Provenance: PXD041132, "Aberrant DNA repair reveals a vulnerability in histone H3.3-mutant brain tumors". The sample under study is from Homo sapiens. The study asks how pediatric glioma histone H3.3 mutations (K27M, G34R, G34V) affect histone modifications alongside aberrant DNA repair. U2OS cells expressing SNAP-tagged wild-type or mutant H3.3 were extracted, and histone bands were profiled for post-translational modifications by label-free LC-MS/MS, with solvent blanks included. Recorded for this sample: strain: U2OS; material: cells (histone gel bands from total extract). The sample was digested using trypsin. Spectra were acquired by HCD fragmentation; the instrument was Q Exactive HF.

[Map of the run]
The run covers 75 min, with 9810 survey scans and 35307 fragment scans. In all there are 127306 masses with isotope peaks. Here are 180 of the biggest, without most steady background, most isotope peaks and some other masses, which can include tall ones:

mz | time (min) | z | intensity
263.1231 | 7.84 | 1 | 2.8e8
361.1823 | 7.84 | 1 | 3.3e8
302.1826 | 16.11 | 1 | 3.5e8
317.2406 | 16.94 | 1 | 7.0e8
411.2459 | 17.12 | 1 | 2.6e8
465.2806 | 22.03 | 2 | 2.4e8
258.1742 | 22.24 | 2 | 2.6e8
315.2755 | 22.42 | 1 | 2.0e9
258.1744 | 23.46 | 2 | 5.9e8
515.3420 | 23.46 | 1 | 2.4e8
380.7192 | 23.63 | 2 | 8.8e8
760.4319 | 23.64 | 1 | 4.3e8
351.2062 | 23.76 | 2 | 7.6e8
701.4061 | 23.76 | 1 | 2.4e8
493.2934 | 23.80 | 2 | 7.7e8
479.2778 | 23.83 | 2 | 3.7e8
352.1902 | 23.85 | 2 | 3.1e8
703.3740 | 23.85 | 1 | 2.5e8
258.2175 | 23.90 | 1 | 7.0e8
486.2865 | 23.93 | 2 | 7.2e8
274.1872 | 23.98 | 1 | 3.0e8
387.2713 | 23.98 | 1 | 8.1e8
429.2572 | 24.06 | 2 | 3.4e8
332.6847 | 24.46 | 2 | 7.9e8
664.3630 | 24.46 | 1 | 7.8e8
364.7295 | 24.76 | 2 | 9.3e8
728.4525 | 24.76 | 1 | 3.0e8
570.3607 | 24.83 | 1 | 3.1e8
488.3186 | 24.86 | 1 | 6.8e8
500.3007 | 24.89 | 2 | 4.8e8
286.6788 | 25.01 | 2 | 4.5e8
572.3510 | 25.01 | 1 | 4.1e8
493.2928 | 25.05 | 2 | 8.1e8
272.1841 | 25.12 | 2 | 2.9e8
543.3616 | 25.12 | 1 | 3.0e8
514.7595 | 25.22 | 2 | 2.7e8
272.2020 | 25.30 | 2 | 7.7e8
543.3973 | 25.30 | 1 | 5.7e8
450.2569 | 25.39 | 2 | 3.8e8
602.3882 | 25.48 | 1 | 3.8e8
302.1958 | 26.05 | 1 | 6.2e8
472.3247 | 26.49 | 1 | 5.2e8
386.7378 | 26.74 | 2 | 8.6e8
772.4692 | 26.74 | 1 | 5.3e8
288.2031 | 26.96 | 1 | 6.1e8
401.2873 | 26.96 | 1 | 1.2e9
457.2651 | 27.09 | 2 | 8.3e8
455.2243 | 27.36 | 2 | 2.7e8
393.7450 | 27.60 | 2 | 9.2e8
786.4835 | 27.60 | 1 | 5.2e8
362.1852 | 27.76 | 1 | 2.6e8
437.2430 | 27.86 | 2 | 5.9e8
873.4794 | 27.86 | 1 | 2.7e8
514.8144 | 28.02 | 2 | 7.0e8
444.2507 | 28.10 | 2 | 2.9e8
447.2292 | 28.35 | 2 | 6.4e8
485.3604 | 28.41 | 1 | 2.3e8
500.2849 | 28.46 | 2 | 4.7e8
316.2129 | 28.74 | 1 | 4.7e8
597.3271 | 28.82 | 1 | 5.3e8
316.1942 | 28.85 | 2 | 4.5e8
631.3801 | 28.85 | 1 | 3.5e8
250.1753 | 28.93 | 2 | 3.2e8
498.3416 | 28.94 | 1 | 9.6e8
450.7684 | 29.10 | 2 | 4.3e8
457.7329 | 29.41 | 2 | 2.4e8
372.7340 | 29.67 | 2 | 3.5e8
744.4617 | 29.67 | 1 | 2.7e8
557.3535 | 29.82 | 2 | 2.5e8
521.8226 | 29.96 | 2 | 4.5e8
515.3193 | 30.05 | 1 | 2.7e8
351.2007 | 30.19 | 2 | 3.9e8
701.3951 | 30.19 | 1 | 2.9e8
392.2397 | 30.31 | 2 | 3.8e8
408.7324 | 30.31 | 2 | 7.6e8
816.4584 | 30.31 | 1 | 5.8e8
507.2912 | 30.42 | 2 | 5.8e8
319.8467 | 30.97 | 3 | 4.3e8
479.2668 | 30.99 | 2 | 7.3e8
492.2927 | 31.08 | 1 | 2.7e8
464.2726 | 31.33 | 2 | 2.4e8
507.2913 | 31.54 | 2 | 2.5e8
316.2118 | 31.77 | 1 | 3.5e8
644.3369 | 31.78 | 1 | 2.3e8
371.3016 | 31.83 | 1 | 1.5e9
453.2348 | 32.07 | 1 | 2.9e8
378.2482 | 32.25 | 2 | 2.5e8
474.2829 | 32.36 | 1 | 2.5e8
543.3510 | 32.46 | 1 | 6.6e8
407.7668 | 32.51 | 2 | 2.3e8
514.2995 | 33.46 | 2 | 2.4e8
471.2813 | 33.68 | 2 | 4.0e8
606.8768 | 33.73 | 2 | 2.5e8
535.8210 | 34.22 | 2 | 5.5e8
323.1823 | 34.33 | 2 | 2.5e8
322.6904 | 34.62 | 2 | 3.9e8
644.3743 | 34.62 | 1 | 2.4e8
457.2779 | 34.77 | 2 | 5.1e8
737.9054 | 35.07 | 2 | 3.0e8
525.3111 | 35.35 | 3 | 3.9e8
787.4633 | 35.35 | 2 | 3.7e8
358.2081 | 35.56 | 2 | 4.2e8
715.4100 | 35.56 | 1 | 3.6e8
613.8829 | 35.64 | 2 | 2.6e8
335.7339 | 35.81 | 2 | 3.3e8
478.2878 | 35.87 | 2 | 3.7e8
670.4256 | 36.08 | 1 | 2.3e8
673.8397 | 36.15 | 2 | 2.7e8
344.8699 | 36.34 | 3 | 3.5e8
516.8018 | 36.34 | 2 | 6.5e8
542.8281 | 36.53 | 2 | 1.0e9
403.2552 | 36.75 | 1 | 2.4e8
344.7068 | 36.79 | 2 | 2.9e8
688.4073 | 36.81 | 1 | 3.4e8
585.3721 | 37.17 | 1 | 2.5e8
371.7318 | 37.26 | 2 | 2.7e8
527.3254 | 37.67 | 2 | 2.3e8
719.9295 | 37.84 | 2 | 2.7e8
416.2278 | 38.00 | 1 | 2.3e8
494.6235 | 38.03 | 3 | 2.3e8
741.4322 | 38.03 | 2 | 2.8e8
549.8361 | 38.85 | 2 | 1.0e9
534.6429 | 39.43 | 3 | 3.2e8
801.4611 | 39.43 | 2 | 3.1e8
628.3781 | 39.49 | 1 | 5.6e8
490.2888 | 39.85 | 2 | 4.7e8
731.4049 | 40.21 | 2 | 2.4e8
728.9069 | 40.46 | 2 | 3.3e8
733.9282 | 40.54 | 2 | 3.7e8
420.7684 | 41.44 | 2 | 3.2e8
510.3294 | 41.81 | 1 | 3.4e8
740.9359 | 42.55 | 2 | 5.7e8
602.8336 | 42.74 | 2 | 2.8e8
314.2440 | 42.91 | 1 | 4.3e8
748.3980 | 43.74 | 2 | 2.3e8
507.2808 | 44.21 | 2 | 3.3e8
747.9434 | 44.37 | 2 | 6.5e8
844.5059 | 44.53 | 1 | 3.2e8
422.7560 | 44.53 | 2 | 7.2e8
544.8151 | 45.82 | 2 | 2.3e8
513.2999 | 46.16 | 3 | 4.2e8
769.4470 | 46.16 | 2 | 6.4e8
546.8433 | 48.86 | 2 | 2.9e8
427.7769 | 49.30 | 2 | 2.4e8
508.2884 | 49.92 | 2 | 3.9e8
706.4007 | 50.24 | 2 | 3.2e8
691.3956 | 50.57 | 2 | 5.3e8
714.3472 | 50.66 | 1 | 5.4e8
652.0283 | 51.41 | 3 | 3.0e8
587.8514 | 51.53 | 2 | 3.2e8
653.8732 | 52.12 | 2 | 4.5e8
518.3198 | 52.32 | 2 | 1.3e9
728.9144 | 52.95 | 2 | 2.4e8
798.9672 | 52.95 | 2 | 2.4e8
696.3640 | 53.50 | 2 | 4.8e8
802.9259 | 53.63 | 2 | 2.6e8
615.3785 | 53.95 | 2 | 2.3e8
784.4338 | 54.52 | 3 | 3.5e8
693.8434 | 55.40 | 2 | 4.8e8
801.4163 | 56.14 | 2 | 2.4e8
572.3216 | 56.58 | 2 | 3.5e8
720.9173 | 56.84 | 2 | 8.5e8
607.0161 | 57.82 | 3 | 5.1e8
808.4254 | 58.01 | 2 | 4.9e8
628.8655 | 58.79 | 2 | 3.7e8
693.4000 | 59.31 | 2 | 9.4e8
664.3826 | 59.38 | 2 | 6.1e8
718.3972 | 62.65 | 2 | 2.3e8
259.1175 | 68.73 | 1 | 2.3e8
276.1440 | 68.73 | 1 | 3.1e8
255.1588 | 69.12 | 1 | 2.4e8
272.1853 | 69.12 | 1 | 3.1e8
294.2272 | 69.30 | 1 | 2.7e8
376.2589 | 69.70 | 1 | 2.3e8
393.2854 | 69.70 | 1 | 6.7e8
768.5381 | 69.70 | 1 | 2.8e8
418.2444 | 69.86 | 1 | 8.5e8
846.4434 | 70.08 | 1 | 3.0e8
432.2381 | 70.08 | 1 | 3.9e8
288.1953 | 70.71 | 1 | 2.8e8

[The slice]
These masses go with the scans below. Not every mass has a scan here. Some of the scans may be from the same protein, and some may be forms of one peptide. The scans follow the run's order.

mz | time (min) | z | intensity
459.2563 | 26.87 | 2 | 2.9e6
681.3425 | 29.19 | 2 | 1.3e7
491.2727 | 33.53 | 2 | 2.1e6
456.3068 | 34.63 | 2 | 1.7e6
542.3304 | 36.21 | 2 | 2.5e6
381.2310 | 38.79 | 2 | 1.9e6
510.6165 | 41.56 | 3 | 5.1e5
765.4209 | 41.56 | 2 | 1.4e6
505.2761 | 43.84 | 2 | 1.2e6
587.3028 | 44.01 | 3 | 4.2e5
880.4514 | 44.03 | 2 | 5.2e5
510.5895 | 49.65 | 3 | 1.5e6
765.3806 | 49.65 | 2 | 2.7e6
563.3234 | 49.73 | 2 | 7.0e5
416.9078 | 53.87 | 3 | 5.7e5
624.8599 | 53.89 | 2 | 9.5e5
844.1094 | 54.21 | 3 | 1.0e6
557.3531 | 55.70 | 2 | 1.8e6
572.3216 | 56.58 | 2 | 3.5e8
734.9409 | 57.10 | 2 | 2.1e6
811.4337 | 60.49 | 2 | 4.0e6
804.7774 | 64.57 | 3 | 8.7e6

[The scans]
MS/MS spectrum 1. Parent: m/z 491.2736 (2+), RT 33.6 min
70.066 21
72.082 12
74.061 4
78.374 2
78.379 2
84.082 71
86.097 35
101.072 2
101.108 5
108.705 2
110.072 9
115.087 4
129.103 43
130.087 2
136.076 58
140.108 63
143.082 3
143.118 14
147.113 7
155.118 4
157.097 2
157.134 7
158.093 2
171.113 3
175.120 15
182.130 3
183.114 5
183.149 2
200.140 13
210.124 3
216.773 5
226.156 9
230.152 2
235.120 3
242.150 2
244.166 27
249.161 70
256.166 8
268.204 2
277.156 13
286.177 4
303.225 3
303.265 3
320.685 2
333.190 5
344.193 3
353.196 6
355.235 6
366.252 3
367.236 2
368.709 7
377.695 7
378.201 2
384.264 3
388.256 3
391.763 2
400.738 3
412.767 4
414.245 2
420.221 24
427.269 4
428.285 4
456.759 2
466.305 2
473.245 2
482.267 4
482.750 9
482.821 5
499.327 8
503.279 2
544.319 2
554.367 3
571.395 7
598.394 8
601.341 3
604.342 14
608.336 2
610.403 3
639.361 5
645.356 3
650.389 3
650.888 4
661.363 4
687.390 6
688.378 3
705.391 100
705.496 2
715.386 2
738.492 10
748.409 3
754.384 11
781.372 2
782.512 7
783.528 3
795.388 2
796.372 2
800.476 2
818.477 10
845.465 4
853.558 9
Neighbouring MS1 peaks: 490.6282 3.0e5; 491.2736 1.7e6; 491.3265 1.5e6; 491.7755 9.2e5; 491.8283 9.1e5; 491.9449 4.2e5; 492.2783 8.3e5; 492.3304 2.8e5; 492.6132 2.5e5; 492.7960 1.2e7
Ions assigned: y1 +R 175.120 | y3 +GT 333.190 | y4 +S 420.221 | y5 +K[Propionyl] 604.342 | y6 +T 705.391 | y6++ 353.196 | y7 +I 818.477 | b2 +YI 277.156 | b3 +T 378.201 | y1-NH3 158.093 | y6-H2O++ 344.193 | y7-H2O++ 400.738 | b4-H2O 544.319 | a2 249.161 | precursor-H2O++ 482.267 | TK[Propionyl] internal 286.177 | immonium T 74.061 | immonium L/I 86.097 | immonium Y 136.076
Top hit: YITK[Propionyl]SGTR
Match confidence: highly likely, 90%
Protein: Glucose-6-phosphate isomerase (GPI, P06744)

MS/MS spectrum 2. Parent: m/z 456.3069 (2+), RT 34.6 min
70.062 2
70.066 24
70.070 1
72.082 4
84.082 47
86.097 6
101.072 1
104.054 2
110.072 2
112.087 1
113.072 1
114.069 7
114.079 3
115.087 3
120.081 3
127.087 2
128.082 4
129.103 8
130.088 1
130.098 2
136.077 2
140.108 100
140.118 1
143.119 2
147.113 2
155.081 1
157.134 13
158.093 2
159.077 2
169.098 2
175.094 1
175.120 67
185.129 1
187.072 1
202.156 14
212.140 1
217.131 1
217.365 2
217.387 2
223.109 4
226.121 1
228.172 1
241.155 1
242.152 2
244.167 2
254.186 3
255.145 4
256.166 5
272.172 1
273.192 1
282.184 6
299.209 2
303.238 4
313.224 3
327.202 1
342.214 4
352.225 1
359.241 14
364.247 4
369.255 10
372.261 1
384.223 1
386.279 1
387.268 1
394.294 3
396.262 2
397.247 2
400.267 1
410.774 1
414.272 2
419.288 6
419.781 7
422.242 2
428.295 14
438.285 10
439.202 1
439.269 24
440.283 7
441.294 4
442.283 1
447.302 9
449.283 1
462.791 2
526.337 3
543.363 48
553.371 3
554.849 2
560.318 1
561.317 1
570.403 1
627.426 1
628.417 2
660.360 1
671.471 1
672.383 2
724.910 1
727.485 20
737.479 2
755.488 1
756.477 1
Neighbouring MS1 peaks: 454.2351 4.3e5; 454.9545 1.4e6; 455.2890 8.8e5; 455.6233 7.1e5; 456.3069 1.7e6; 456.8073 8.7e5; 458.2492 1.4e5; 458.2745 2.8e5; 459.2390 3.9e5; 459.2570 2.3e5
Ions assigned: y1 +R 175.120 | y2 +K[Propionyl] 359.241 | y4 +AI 543.363 | y6 +LA 727.485 | y6++ 364.247 | b3 +K[Propionyl]LA 369.255 | b5 +AI 553.371 | y1-NH3 158.093 | y2-NH3 342.214 | y4-NH3 526.337 | b3-NH3 352.225 | a1 157.134 | precursor-H2O++ 447.302 | LAA internal 256.166 | immonium L/I 86.097 | immonium R-NH3 112.087
Top hit: K[Propionyl]LAAIK[Propionyl]R
Match confidence: more likely than not, 75%
Other possibilities: [Propionyl]-KLAAIK[Propionyl]R (less likely, 10%)
The peaks do not settle the modification site.
Protein: RNA-binding protein 34 (RBM34, P42696)

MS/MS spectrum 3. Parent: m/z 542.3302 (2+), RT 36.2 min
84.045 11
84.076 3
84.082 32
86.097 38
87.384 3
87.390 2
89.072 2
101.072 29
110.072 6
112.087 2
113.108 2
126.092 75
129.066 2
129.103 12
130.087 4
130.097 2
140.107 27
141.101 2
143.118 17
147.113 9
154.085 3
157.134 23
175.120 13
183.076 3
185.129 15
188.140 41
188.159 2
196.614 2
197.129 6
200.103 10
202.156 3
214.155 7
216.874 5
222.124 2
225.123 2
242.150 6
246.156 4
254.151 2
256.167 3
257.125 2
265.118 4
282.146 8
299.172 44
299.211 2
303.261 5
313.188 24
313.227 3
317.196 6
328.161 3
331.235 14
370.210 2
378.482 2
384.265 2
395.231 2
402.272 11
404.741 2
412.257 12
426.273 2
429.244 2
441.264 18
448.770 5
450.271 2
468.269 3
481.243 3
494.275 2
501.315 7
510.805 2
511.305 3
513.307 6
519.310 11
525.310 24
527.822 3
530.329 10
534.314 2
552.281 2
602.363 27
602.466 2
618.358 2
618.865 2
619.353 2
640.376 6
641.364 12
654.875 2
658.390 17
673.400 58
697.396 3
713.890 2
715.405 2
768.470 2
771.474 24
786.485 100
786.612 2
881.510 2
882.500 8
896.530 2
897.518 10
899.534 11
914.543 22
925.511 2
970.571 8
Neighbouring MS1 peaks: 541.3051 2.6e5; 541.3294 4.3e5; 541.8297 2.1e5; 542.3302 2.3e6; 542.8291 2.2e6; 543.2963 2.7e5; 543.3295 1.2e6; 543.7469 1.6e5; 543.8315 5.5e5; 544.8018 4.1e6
Ions assigned: y1 +K 147.113 | y2 +K[Propionyl] 331.235 | y3 +A 402.272 | y4 +Q 530.329 | y5 +Q 658.390 | y6 +I 771.474 | y7 +Q 899.534 | y7++ 450.271 | y8 +A 970.571 | b2 +LA 185.129 | b3 +Q 313.188 | b4 +I 426.273 | y1-H2O 129.103 | y1-NH3 130.087 | y2-H2O 313.227 | y4-NH3 513.307 | y5-NH3 641.364 | y7-NH3 882.500 | a2 157.134 | QQA internal 328.161 | QIQ internal 370.210 | immonium Q-NH3 84.045 | immonium K-NH3 84.082 | immonium L/I 86.097 | immonium Q 101.072
Top hit: LAQIQQAK[Propionyl]K
Match confidence: highly likely, 90%
Protein: Double-stranded RNA-binding protein Staufen homolog 1 (STAU1, O95793) (or a close relative)

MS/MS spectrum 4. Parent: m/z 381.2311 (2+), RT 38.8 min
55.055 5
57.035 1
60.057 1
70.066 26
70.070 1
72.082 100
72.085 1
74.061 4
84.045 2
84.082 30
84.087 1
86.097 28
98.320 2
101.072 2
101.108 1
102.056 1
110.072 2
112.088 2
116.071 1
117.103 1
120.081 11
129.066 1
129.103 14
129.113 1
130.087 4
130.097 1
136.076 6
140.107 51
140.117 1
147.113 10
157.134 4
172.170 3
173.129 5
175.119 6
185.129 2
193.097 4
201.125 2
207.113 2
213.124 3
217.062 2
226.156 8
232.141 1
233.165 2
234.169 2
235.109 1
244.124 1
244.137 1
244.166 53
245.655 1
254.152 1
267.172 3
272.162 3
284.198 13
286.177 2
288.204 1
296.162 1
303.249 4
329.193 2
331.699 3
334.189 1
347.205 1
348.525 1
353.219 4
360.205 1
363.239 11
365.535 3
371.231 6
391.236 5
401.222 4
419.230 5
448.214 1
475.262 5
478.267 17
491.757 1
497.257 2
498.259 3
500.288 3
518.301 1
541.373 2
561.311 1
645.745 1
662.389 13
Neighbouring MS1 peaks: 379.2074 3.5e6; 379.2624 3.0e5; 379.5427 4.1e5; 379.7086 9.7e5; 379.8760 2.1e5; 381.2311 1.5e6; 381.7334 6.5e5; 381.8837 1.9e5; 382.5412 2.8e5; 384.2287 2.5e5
Ions assigned: y1 +K 147.113 | y2 +P 244.166 | y3 +F 391.236 | y4 +S 478.267 | y6 +IA 662.389 | y6++ 331.699 | b3 +VIA 284.198 | b4 +S 371.231 | b5 +F 518.301 | y1-H2O 129.103 | y1-NH3 130.087 | y2-H2O 226.156 | b4-H2O 353.219 | b5-H2O 500.288 | IA-CO internal 157.134 | IA internal 185.129 | SF-CO internal 207.113 | SF internal 235.109 | IAS-H2O internal 254.152 | IAS internal 272.162 | IASF internal 419.230 | immonium P 70.066 | immonium V 72.082 | immonium K-NH3 84.082 | immonium L/I 86.097 | immonium K 101.108 | immonium F 120.081
Top hit: VIASFPK
Match confidence: highly likely, 95%
Protein: Ras-related protein Rab-36 (RAB36, O95755)

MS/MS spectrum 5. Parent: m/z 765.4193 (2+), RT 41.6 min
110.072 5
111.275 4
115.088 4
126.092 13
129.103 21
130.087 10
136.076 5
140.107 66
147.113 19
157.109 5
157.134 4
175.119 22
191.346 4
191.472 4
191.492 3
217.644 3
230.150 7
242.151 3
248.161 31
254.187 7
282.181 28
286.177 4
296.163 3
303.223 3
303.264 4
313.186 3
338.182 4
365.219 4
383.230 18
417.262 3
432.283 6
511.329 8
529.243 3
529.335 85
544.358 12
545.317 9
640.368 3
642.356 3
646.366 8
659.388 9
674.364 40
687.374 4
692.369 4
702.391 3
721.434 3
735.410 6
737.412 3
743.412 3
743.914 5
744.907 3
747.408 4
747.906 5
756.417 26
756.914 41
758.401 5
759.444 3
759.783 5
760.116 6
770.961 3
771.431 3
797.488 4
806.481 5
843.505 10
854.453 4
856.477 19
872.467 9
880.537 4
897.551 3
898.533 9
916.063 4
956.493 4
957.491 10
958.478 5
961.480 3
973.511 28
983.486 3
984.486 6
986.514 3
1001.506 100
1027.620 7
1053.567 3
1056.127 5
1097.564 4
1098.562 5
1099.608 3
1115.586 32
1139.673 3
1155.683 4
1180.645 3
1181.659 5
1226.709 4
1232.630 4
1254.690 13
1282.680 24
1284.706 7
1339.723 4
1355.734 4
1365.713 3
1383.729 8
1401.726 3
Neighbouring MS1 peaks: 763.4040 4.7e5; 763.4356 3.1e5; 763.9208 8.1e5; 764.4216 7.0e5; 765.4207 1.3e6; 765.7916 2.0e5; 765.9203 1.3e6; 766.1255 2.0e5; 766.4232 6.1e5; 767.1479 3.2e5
Ions assigned: y1 +K 147.113 | y2 +T 248.161 | y3 +K[Propionyl] 432.283 | y4 +P 529.335 | y7 +PTE 856.477 | y11++ 687.374 | b3 +RIF 417.262 | b4 +Q 545.317 | b5 +E 674.364 | b7 +PT 872.467 | b8 +E 1001.506 | b9 +P 1098.562 | b10 +K[Propionyl] 1282.680 | b11 +T 1383.729 | b11++ 692.369 | y1-H2O 129.103 | y1-NH3 130.087 | y2-H2O 230.150 | y4-H2O 511.329 | y5-H2O 640.368 | y11-H2O 1355.734 | b7-H2O 854.453 | b8-NH3 984.486 | b11-H2O 1365.713 | a5 646.366 | a8 973.511 | a10 1254.690 | precursor-H2O++ 756.417 | precursor-NH3++ 756.914 | PK[Propionyl]-CO internal 254.187 | PK[Propionyl] internal 282.181 | K[Propionyl]T internal 286.177 | PK[Propionyl]T-H2O internal 365.219 | PK[Propionyl]T internal 383.230
Top hit: RIFQEPTEPK[Propionyl]TK
Match confidence: highly likely, 90%
Protein: Ribonucleoside-diphosphate reductase subunit M2 (RRM2, P31350)

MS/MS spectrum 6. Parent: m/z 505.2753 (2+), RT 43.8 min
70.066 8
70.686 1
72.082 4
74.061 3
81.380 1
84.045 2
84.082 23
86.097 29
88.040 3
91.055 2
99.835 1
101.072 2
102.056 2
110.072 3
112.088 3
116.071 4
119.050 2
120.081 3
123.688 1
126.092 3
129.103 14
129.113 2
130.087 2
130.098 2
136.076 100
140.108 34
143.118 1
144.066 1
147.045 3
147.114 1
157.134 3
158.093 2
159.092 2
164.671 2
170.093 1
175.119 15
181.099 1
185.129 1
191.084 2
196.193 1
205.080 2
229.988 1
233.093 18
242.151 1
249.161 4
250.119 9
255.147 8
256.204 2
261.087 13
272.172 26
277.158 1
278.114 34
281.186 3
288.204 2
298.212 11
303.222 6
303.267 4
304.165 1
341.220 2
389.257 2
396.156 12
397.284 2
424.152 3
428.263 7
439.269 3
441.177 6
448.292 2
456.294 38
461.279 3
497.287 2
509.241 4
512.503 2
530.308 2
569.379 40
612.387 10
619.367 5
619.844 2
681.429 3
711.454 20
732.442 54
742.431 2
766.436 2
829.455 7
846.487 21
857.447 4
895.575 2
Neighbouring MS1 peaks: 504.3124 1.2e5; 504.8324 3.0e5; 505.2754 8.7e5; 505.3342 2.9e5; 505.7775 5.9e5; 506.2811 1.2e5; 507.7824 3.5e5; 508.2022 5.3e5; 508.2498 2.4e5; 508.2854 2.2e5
Ions assigned: y1 +R 175.119 | y2 +P 272.172 | y3 +K[Propionyl] 456.294 | y4 +L 569.379 | y5 +Y 732.442 | y6 +N 846.487 | b2 +YN 278.114 | b3 +Y 441.177 | y1-NH3 158.093 | y2-NH3 255.147 | y3-NH3 439.269 | y6-NH3 829.455 | b2-NH3 261.087 | b3-NH3 424.152 | a2 250.119 | LK[Propionyl] internal 298.212 | YLK[Propionyl] internal 461.279 | immonium P 70.066 | immonium L/I 86.097 | immonium R-NH3 112.088 | immonium R 129.113 | immonium Y 136.076
Top hit: YNYLK[Propionyl]PR
Match confidence: highly likely, 90%
Protein: ATP synthase F(0) complex subunit e, mitochondrial (ATP5ME, P56385)

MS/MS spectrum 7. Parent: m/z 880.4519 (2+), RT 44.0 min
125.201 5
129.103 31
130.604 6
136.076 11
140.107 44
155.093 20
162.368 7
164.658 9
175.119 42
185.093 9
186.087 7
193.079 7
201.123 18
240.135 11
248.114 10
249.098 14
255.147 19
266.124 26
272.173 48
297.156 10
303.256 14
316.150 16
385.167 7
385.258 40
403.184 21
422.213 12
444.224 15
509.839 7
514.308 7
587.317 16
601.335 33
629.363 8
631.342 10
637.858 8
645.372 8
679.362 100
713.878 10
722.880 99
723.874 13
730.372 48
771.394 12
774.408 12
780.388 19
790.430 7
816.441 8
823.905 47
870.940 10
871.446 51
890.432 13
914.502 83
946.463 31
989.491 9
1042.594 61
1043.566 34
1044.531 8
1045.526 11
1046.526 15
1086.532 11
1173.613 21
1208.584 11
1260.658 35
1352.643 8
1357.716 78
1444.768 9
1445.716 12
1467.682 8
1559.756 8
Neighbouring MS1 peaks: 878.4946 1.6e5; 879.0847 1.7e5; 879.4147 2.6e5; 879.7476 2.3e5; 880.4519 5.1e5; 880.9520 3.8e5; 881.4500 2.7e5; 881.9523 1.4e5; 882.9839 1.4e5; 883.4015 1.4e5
Ions assigned: y1 +R 175.119 | y2 +P 272.173 | y3 +L 385.258 | y4 +E 514.308 | y5 +S 601.335 | y6 +E 730.372 | y7 +K[Propionyl] 914.502 | y8 +K 1042.594 | y9 +M 1173.613 | y9++ 587.317 | y10 +S 1260.658 | y11 +P 1357.716 | y11++ 679.362 | y12 +S 1444.768 | y12++ 722.880 | y13 +D 1559.756 | y13++ 780.388 | y14++ +S 823.905 | b2 +LS 201.123 | b3 +D 316.150 | b4 +S 403.184 | y2-NH3 255.147 | y12-H2O++ 713.878 | y13-H2O++ 771.394 | b4-H2O 385.167 | precursor-H2O++ 871.446 | SP internal 185.093
Top hit: LSDSPSMKK[Propionyl]ESELPR
Match confidence: highly likely, 90%
Protein: Polymerase delta-interacting protein 3 (POLDIP3, Q9BY77)

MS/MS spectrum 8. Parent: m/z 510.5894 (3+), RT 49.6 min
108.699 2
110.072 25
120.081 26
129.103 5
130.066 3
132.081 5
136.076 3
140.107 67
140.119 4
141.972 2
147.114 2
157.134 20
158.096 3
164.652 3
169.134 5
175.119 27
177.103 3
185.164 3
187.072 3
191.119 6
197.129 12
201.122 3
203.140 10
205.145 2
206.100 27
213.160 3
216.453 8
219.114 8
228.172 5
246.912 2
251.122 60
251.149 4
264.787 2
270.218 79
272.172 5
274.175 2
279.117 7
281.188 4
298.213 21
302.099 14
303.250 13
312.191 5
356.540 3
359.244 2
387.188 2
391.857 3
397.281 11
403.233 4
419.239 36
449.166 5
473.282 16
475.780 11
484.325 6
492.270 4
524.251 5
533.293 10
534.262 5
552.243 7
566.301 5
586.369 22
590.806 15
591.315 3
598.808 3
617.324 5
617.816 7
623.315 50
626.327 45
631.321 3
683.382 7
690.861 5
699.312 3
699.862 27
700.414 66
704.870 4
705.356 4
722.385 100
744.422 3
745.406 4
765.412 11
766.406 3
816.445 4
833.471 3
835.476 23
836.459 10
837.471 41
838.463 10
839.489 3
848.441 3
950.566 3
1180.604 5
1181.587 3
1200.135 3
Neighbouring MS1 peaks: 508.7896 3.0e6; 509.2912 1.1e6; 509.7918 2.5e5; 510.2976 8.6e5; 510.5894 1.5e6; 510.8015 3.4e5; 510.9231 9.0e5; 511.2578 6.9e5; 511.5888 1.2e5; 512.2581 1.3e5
Ions assigned: y1 +R 175.119 | y2 +K[Propionyl] 359.244 | y3 +N 473.282 | y4 +L 586.369 | y5 +N 700.414 | y6 +H 837.471 | y6++ 419.239 | y7 +L 950.566 | y7++ 475.780 | y8++ +D 533.293 | y9 +D 1180.604 | y9++ 590.806 | y10++ +A 626.327 | y11++ +F 699.862 | b2 +MF 279.117 | y5-NH3 683.382 | y10-H2O++ 617.324 | y10-NH3++ 617.816 | y11-H2O++ 690.861 | a2 251.122 | AD internal 187.072 | FA-CO internal 191.119 | FA internal 219.114 | LH internal 251.149 | ADD internal 302.099 | FADD internal 449.166 | immonium H 110.072 | immonium F 120.081
Top hit: MFADDLHNLNK[Propionyl]R
Match confidence: highly likely, 90%
Protein: Large ribosomal subunit protein mL51 (MRPL51, Q4U2R6)

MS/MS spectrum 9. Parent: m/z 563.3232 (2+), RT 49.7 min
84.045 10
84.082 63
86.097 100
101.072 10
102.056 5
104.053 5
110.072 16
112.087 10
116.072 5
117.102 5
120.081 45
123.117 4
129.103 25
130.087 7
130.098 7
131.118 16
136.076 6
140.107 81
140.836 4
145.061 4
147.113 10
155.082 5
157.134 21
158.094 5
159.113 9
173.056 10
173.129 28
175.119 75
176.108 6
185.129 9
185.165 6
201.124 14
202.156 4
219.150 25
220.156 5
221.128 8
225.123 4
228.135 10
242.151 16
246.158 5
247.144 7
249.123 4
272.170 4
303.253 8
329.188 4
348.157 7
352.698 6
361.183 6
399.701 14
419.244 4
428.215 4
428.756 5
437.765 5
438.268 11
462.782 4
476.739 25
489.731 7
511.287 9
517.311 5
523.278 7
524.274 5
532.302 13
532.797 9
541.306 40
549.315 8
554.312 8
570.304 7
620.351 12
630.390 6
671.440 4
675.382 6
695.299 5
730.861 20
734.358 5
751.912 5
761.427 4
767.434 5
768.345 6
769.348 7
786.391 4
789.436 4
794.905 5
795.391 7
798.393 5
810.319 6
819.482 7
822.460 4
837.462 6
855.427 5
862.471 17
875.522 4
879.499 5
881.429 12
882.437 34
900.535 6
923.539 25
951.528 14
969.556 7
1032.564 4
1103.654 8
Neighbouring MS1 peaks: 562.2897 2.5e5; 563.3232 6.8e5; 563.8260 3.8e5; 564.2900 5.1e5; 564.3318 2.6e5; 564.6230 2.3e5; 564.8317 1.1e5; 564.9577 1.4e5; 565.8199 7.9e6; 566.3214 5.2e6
Ions assigned: no assignments
Top hit: no peptide assigned

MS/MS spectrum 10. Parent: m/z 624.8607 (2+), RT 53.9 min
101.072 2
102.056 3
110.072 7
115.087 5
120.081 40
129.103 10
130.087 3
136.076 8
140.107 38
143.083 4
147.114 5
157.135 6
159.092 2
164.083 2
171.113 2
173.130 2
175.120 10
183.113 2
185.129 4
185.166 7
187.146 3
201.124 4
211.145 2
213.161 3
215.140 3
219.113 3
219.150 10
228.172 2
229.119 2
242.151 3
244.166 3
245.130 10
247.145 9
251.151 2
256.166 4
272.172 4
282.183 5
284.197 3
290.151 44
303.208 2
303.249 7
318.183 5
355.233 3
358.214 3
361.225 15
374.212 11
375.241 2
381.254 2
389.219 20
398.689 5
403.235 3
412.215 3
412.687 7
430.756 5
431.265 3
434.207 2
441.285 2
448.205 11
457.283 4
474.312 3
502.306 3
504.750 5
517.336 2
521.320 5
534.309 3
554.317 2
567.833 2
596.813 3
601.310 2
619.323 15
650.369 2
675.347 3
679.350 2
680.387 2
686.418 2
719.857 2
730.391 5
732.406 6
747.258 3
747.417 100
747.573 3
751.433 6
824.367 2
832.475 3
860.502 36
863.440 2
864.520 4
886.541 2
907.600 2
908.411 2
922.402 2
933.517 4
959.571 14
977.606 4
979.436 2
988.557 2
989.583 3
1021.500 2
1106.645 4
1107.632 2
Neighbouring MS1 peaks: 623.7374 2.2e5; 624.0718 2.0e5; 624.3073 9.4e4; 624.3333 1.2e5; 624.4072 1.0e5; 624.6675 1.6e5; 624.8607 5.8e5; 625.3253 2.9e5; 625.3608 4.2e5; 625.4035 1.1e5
Ions assigned: y1 +K 147.114 | y4 +FAR 521.320 | y5 +E 650.369 | y6 +P 747.417 | y6++ 374.212 | y7 +L 860.502 | y7++ 430.756 | y8 +V 959.571 | y9 +F 1106.645 | b2 +AA 143.083 | b3 +F 290.151 | b4 +V 389.219 | b5 +L 502.306 | y1-H2O 129.103 | y1-NH3 130.087 | y6-NH3 730.391 | a2 115.087 | a4 361.225 | a5 474.312 | VL-CO internal 185.166 | LP internal 211.145 | VL internal 213.161 | AF internal 219.113 | FV-CO internal 219.150 | FV internal 247.145 | AFV internal 318.183 | AFVL internal 431.265 | FVLP internal 457.283 | PEFAR internal 601.310 | immonium E 102.056 | immonium F 120.081
Top hit: AAFVLPEFARK
Match confidence: almost certain, 99%
Protein: Spermidine synthase (SRM, P19623)

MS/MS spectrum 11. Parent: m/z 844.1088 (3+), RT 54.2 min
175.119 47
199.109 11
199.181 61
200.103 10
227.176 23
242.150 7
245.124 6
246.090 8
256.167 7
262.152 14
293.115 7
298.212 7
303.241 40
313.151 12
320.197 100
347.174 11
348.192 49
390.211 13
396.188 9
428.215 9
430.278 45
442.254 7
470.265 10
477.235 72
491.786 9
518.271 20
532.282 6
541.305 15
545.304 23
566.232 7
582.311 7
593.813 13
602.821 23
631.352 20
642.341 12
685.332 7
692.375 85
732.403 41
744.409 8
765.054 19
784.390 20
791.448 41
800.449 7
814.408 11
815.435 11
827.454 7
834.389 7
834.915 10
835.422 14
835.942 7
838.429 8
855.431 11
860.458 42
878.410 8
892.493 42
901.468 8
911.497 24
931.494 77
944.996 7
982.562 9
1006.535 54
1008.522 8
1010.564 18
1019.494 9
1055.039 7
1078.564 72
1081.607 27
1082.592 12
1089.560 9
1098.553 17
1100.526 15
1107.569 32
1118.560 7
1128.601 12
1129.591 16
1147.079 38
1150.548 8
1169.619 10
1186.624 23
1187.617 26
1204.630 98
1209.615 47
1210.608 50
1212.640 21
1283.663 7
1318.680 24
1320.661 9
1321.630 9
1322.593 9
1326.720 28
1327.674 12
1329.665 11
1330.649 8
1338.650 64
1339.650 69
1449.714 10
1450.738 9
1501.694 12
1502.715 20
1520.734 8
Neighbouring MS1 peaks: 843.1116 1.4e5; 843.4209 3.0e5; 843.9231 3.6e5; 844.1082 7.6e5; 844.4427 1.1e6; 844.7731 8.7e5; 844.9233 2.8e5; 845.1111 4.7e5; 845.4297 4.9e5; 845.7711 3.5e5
Ions assigned: y1 +R 175.119 | y3 +AK[Propionyl] 430.278 | y4 +D 545.304 | y5 +F 692.375 | y6 +V 791.448 | y7 +T 892.493 | y8 +N 1006.535 | y9 +T 1107.569 | y10 +P 1204.630 | y10++ 602.821 | y11 +N 1318.680 | y12 +M 1449.714 | y13 +A 1520.734 | b2 +LI 227.176 | b5 +GDA 470.265 | b6 +A 541.305 | b9 +KNQ 911.497 | b10 +V 1010.564 | b11 +A 1081.607 | b12 +M 1212.640 | y9-H2O 1089.560 | y10-H2O 1186.624 | y10-NH3 1187.617 | y10-H2O++ 593.813 | a2 199.181 | precursor-NH3+++ 838.429 | NPT internal 313.151 | TVF internal 348.192
Top hit: LIGDAAKNQVAMNPTNTVFDAK[Propionyl]R
Match confidence: highly likely, 90%
Protein: Heat shock cognate 71 kDa protein (HSPA8, P11142)

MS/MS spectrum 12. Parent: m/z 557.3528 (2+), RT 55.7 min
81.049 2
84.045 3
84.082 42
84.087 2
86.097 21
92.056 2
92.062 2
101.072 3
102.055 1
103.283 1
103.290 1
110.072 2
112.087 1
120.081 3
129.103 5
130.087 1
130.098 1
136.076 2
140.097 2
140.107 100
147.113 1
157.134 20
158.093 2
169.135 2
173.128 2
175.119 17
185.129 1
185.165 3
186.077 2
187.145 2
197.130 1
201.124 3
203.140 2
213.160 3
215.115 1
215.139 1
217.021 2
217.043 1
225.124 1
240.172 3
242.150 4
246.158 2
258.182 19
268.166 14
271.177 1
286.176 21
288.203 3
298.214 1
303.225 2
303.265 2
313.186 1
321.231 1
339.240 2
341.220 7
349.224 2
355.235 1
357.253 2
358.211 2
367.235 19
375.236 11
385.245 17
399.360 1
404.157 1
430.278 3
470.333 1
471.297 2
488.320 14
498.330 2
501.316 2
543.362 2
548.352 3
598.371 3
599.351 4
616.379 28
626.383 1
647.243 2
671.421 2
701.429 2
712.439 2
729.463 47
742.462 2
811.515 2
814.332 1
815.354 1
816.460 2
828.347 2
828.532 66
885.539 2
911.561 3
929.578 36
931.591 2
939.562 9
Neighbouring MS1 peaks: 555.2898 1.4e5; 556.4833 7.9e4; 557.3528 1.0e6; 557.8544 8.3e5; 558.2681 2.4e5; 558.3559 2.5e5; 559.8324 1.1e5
Ions assigned: y1 +R 175.119 | y2 +L 288.203 | y3 +S 375.236 | y4 +L 488.320 | y5 +Q 616.379 | y6 +L 729.463 | y7 +V 828.532 | y8 +T 929.578 | b2 +K[Propionyl]T 286.176 | b3 +V 385.245 | b4 +L 498.330 | b5 +Q 626.383 | y1-NH3 158.093 | y2-NH3 271.177 | y3-NH3 358.211 | y4-NH3 471.297 | y5-H2O 598.371 | y5-NH3 599.351 | y6-NH3 712.439 | y8-H2O 911.561 | b2-H2O 268.166 | b3-H2O 367.235 | a1 157.134 | a2 258.182 | a3 357.253 | a4 470.333 | precursor-H2O++ 548.352 | TV-CO internal 173.128 | VL-CO internal 185.165 | TV internal 201.124 | VL internal 213.160 | LQ internal 242.150 | VLQ internal 341.220 | LQL internal 355.235 | immonium Q-NH3 84.045 | immonium L/I 86.097 | immonium Q 101.072 | immonium R-NH3 112.087
Top hit: K[Propionyl]TVLQLSLR
Match confidence: highly likely, 85%
Protein: Serine/threonine-protein kinase VRK1 (VRK1, Q99986)

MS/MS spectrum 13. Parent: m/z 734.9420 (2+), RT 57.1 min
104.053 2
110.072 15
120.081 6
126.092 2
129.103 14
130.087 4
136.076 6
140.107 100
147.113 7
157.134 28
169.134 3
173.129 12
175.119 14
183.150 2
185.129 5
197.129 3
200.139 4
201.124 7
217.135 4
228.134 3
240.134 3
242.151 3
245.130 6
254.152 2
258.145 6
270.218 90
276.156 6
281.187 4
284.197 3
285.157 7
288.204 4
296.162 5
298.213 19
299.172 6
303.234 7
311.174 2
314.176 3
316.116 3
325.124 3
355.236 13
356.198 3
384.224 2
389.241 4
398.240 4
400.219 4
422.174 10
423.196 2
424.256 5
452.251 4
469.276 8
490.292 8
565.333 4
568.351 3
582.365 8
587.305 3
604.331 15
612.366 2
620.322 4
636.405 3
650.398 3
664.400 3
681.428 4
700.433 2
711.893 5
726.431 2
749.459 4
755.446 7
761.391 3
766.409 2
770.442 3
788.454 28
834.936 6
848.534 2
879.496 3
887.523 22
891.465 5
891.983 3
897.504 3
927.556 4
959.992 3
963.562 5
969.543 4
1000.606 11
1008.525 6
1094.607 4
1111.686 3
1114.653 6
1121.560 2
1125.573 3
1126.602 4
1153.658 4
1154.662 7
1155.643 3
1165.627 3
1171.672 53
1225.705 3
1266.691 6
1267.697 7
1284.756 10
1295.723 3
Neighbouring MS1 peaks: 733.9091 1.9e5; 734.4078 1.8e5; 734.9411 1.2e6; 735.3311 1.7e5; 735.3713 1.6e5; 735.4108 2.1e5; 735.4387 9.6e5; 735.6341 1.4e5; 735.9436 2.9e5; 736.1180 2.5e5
Ions assigned: y1 +K 147.113 | y2 +E 276.156 | y3 +L 389.241 | y4 +T 490.292 | y5 +N 604.331 | y6 +K[Propionyl] 788.454 | y7 +V 887.523 | y8 +L 1000.606 | y9 +N 1114.653 | y10 +G 1171.672 | y11 +L 1284.756 | b2 +K[Propionyl]L 298.213 | b3 +G 355.236 | b4 +N 469.276 | b5 +L 582.365 | b6 +V 681.428 | y1-H2O 129.103 | y1-NH3 130.087 | y2-H2O 258.145 | y5-NH3 587.305 | y6-H2O 770.442 | y10-H2O 1153.658 | b2-NH3 281.187 | b4-NH3 452.251 | b5-NH3 565.333 | b6-NH3 664.400 | b7-NH3 848.534 | a1 157.134 | a2 270.218 | precursor-NH3++ 726.431 | NL-CO internal 200.139 | NL internal 228.134 | VK[Propionyl] internal 284.197 | LGN internal 285.157 | K[Propionyl]N internal 299.172 | GNLV internal 384.224 | VK[Propionyl]N internal 398.240 | K[Propionyl]NT internal 400.219
Top hit: K[Propionyl]LGNLVK[Propionyl]NTLEK
Match confidence: highly likely, 90%
Protein: BRO1 domain-containing protein BROX (BROX, Q5VW32)

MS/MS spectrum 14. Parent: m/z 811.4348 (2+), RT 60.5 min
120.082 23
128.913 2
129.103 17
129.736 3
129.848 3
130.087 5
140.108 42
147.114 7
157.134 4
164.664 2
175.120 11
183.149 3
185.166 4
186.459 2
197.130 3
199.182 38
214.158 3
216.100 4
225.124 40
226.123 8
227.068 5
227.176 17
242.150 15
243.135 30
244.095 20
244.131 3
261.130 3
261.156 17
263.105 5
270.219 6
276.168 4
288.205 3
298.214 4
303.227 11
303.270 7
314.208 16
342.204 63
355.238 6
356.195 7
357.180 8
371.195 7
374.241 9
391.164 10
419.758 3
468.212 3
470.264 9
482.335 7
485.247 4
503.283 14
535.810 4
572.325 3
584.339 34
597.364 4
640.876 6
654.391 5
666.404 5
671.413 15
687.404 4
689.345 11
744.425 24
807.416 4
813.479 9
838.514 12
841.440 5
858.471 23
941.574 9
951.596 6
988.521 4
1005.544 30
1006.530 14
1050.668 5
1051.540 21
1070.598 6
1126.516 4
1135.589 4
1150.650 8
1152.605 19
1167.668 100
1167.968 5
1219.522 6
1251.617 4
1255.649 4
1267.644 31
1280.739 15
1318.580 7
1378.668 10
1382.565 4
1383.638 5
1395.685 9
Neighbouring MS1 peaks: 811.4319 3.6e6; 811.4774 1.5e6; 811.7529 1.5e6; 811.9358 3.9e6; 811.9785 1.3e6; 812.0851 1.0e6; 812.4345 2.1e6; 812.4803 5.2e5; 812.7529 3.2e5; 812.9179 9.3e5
Ions assigned: y1 +K 147.114 | y2 +N 261.156 | y3 +L 374.241 | y4 +E 503.283 | y5 +K[Propionyl] 687.404 | y6 +G 744.425 | y7 +N 858.471 | y8 +F 1005.544 | y9 +F 1152.605 | y10 +D 1267.644 | y11 +Q 1395.685 | b2 +LL 227.176 | b3 +Q 355.238 | b4 +D 470.264 | y1-H2O 129.103 | y1-NH3 130.087 | y2-NH3 244.131 | y7-NH3 841.440 | y8-NH3 988.521 | y9-NH3 1135.589 | y11-NH3 1378.668 | y11-H2O++ 689.345 | a2 199.182 | NGK[Propionyl] internal 356.195 | LQD internal 357.180 | GK[Propionyl]E internal 371.195 | QDF internal 391.164 | immonium F 120.082
Top hit: LLQDFFNGK[Propionyl]ELNK
Match confidence: highly likely, 90%
Protein: Heat shock cognate 71 kDa protein (HSPA8, P11142) (or a close relative)

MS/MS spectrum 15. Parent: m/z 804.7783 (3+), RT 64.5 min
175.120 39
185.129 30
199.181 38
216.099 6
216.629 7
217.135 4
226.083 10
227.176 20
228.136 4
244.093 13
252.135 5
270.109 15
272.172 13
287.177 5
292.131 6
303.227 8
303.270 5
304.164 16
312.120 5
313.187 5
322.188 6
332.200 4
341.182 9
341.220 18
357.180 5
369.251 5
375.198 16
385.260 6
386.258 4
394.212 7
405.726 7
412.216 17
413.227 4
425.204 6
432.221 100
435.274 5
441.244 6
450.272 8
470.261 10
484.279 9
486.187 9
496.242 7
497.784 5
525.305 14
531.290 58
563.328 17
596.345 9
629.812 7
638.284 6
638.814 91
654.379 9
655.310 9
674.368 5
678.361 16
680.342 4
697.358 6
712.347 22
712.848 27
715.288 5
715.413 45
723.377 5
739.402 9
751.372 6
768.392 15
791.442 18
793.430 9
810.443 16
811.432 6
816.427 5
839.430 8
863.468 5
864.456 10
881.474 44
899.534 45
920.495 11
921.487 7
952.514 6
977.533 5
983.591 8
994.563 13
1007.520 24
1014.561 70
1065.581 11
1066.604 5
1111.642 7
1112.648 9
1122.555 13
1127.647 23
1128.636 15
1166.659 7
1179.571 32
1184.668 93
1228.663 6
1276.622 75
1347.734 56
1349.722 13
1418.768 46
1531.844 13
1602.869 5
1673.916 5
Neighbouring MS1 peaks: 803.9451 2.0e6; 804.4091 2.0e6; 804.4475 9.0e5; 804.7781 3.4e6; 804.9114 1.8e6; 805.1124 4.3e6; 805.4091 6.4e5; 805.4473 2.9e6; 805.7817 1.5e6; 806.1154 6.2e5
Ions assigned: y1 +R 175.120 | y2 +E 304.164 | y3 +A 375.198 | y4 +G 432.221 | y5 +V 531.290 | y6 +K[Propionyl] 715.413 | y7 +K[Propionyl] 899.534 | y7++ 450.272 | y8 +D 1014.561 | y9 +L 1127.647 | y10 +G 1184.668 | y11 +Y 1347.734 | y11++ 674.368 | y12 +A 1418.768 | y13 +I 1531.844 | y15 +AA 1673.916 | b2 +II 227.176 | b3 +N 341.220 | b4 +E 470.261 | b7 +PTA 739.402 | b8 +A 810.443 | b9 +A 881.474 | b10 +I 994.563 | b12 +AY 1228.663 | y10-H2O 1166.659 | y14-NH3++ 793.430 | b9-H2O 863.468 | b9-NH3 864.456 | b10-NH3 977.533 | a2 199.181 | AI internal 185.129 | NE-CO internal 216.099 | NE-H2O internal 226.083 | IN internal 228.136 | NE internal 244.093 | AYG internal 292.131 | PTAA internal 341.182 | INE internal 357.180 | K[Propionyl]K[Propionyl] internal 369.251 | DK[Propionyl]K[Propionyl] internal 484.279 | PTAAAI internal 525.305
Top hit: IINEPTAAAIAYGLDK[Propionyl]K[Propionyl]VGAER
Match confidence: highly likely, 90%
Protein: Heat shock cognate 71 kDa protein (HSPA8, P11142)

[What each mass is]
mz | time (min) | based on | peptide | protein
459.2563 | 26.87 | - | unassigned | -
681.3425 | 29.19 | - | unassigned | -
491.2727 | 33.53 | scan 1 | YITK[Propionyl]SGTR | GPI
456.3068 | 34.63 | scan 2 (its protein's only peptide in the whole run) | K[Propionyl]LAAIK[Propionyl]R (site uncertain) | RBM34 (rests on one peptide)
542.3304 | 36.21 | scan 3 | LAQIQQAK[Propionyl]K | STAU1 (or a close relative)
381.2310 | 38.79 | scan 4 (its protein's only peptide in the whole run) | VIASFPK | RAB36 (rests on one peptide)
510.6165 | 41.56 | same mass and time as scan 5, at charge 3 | RIFQEPTEPK[Propionyl]TK | RRM2
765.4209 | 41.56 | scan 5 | RIFQEPTEPK[Propionyl]TK | RRM2
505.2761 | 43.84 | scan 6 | YNYLK[Propionyl]PR | ATP5ME
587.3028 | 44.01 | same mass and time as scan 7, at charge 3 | LSDSPSMKK[Propionyl]ESELPR | POLDIP3
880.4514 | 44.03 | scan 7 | LSDSPSMKK[Propionyl]ESELPR | POLDIP3
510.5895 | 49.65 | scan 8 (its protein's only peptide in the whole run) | MFADDLHNLNK[Propionyl]R | MRPL51 (rests on one peptide)
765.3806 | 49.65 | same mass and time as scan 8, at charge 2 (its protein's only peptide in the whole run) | MFADDLHNLNK[Propionyl]R | MRPL51 (rests on one peptide)
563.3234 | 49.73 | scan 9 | unassigned | -
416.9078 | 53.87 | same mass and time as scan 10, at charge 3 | AAFVLPEFARK | SRM
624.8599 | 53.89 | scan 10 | AAFVLPEFARK | SRM
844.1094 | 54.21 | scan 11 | LIGDAAKNQVAMNPTNTVFDAK[Propionyl]R | HSPA8
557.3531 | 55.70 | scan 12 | K[Propionyl]TVLQLSLR | VRK1
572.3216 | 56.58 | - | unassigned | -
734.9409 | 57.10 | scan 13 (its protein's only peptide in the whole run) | K[Propionyl]LGNLVK[Propionyl]NTLEK | BROX (rests on one peptide)
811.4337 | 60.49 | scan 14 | LLQDFFNGK[Propionyl]ELNK | HSPA8 (or a close relative)
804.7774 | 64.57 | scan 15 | IINEPTAAAIAYGLDK[Propionyl]K[Propionyl]VGAER | HSPA8

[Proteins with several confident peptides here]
- Scans 11, 14 and 15: 3 peptides of Heat shock cognate 71 kDa protein (HSPA8, P11142). These scans cover residues 50-72, 172-193 and 349-361 of its 646 residues. 1 of the peptides could also come from a close relative.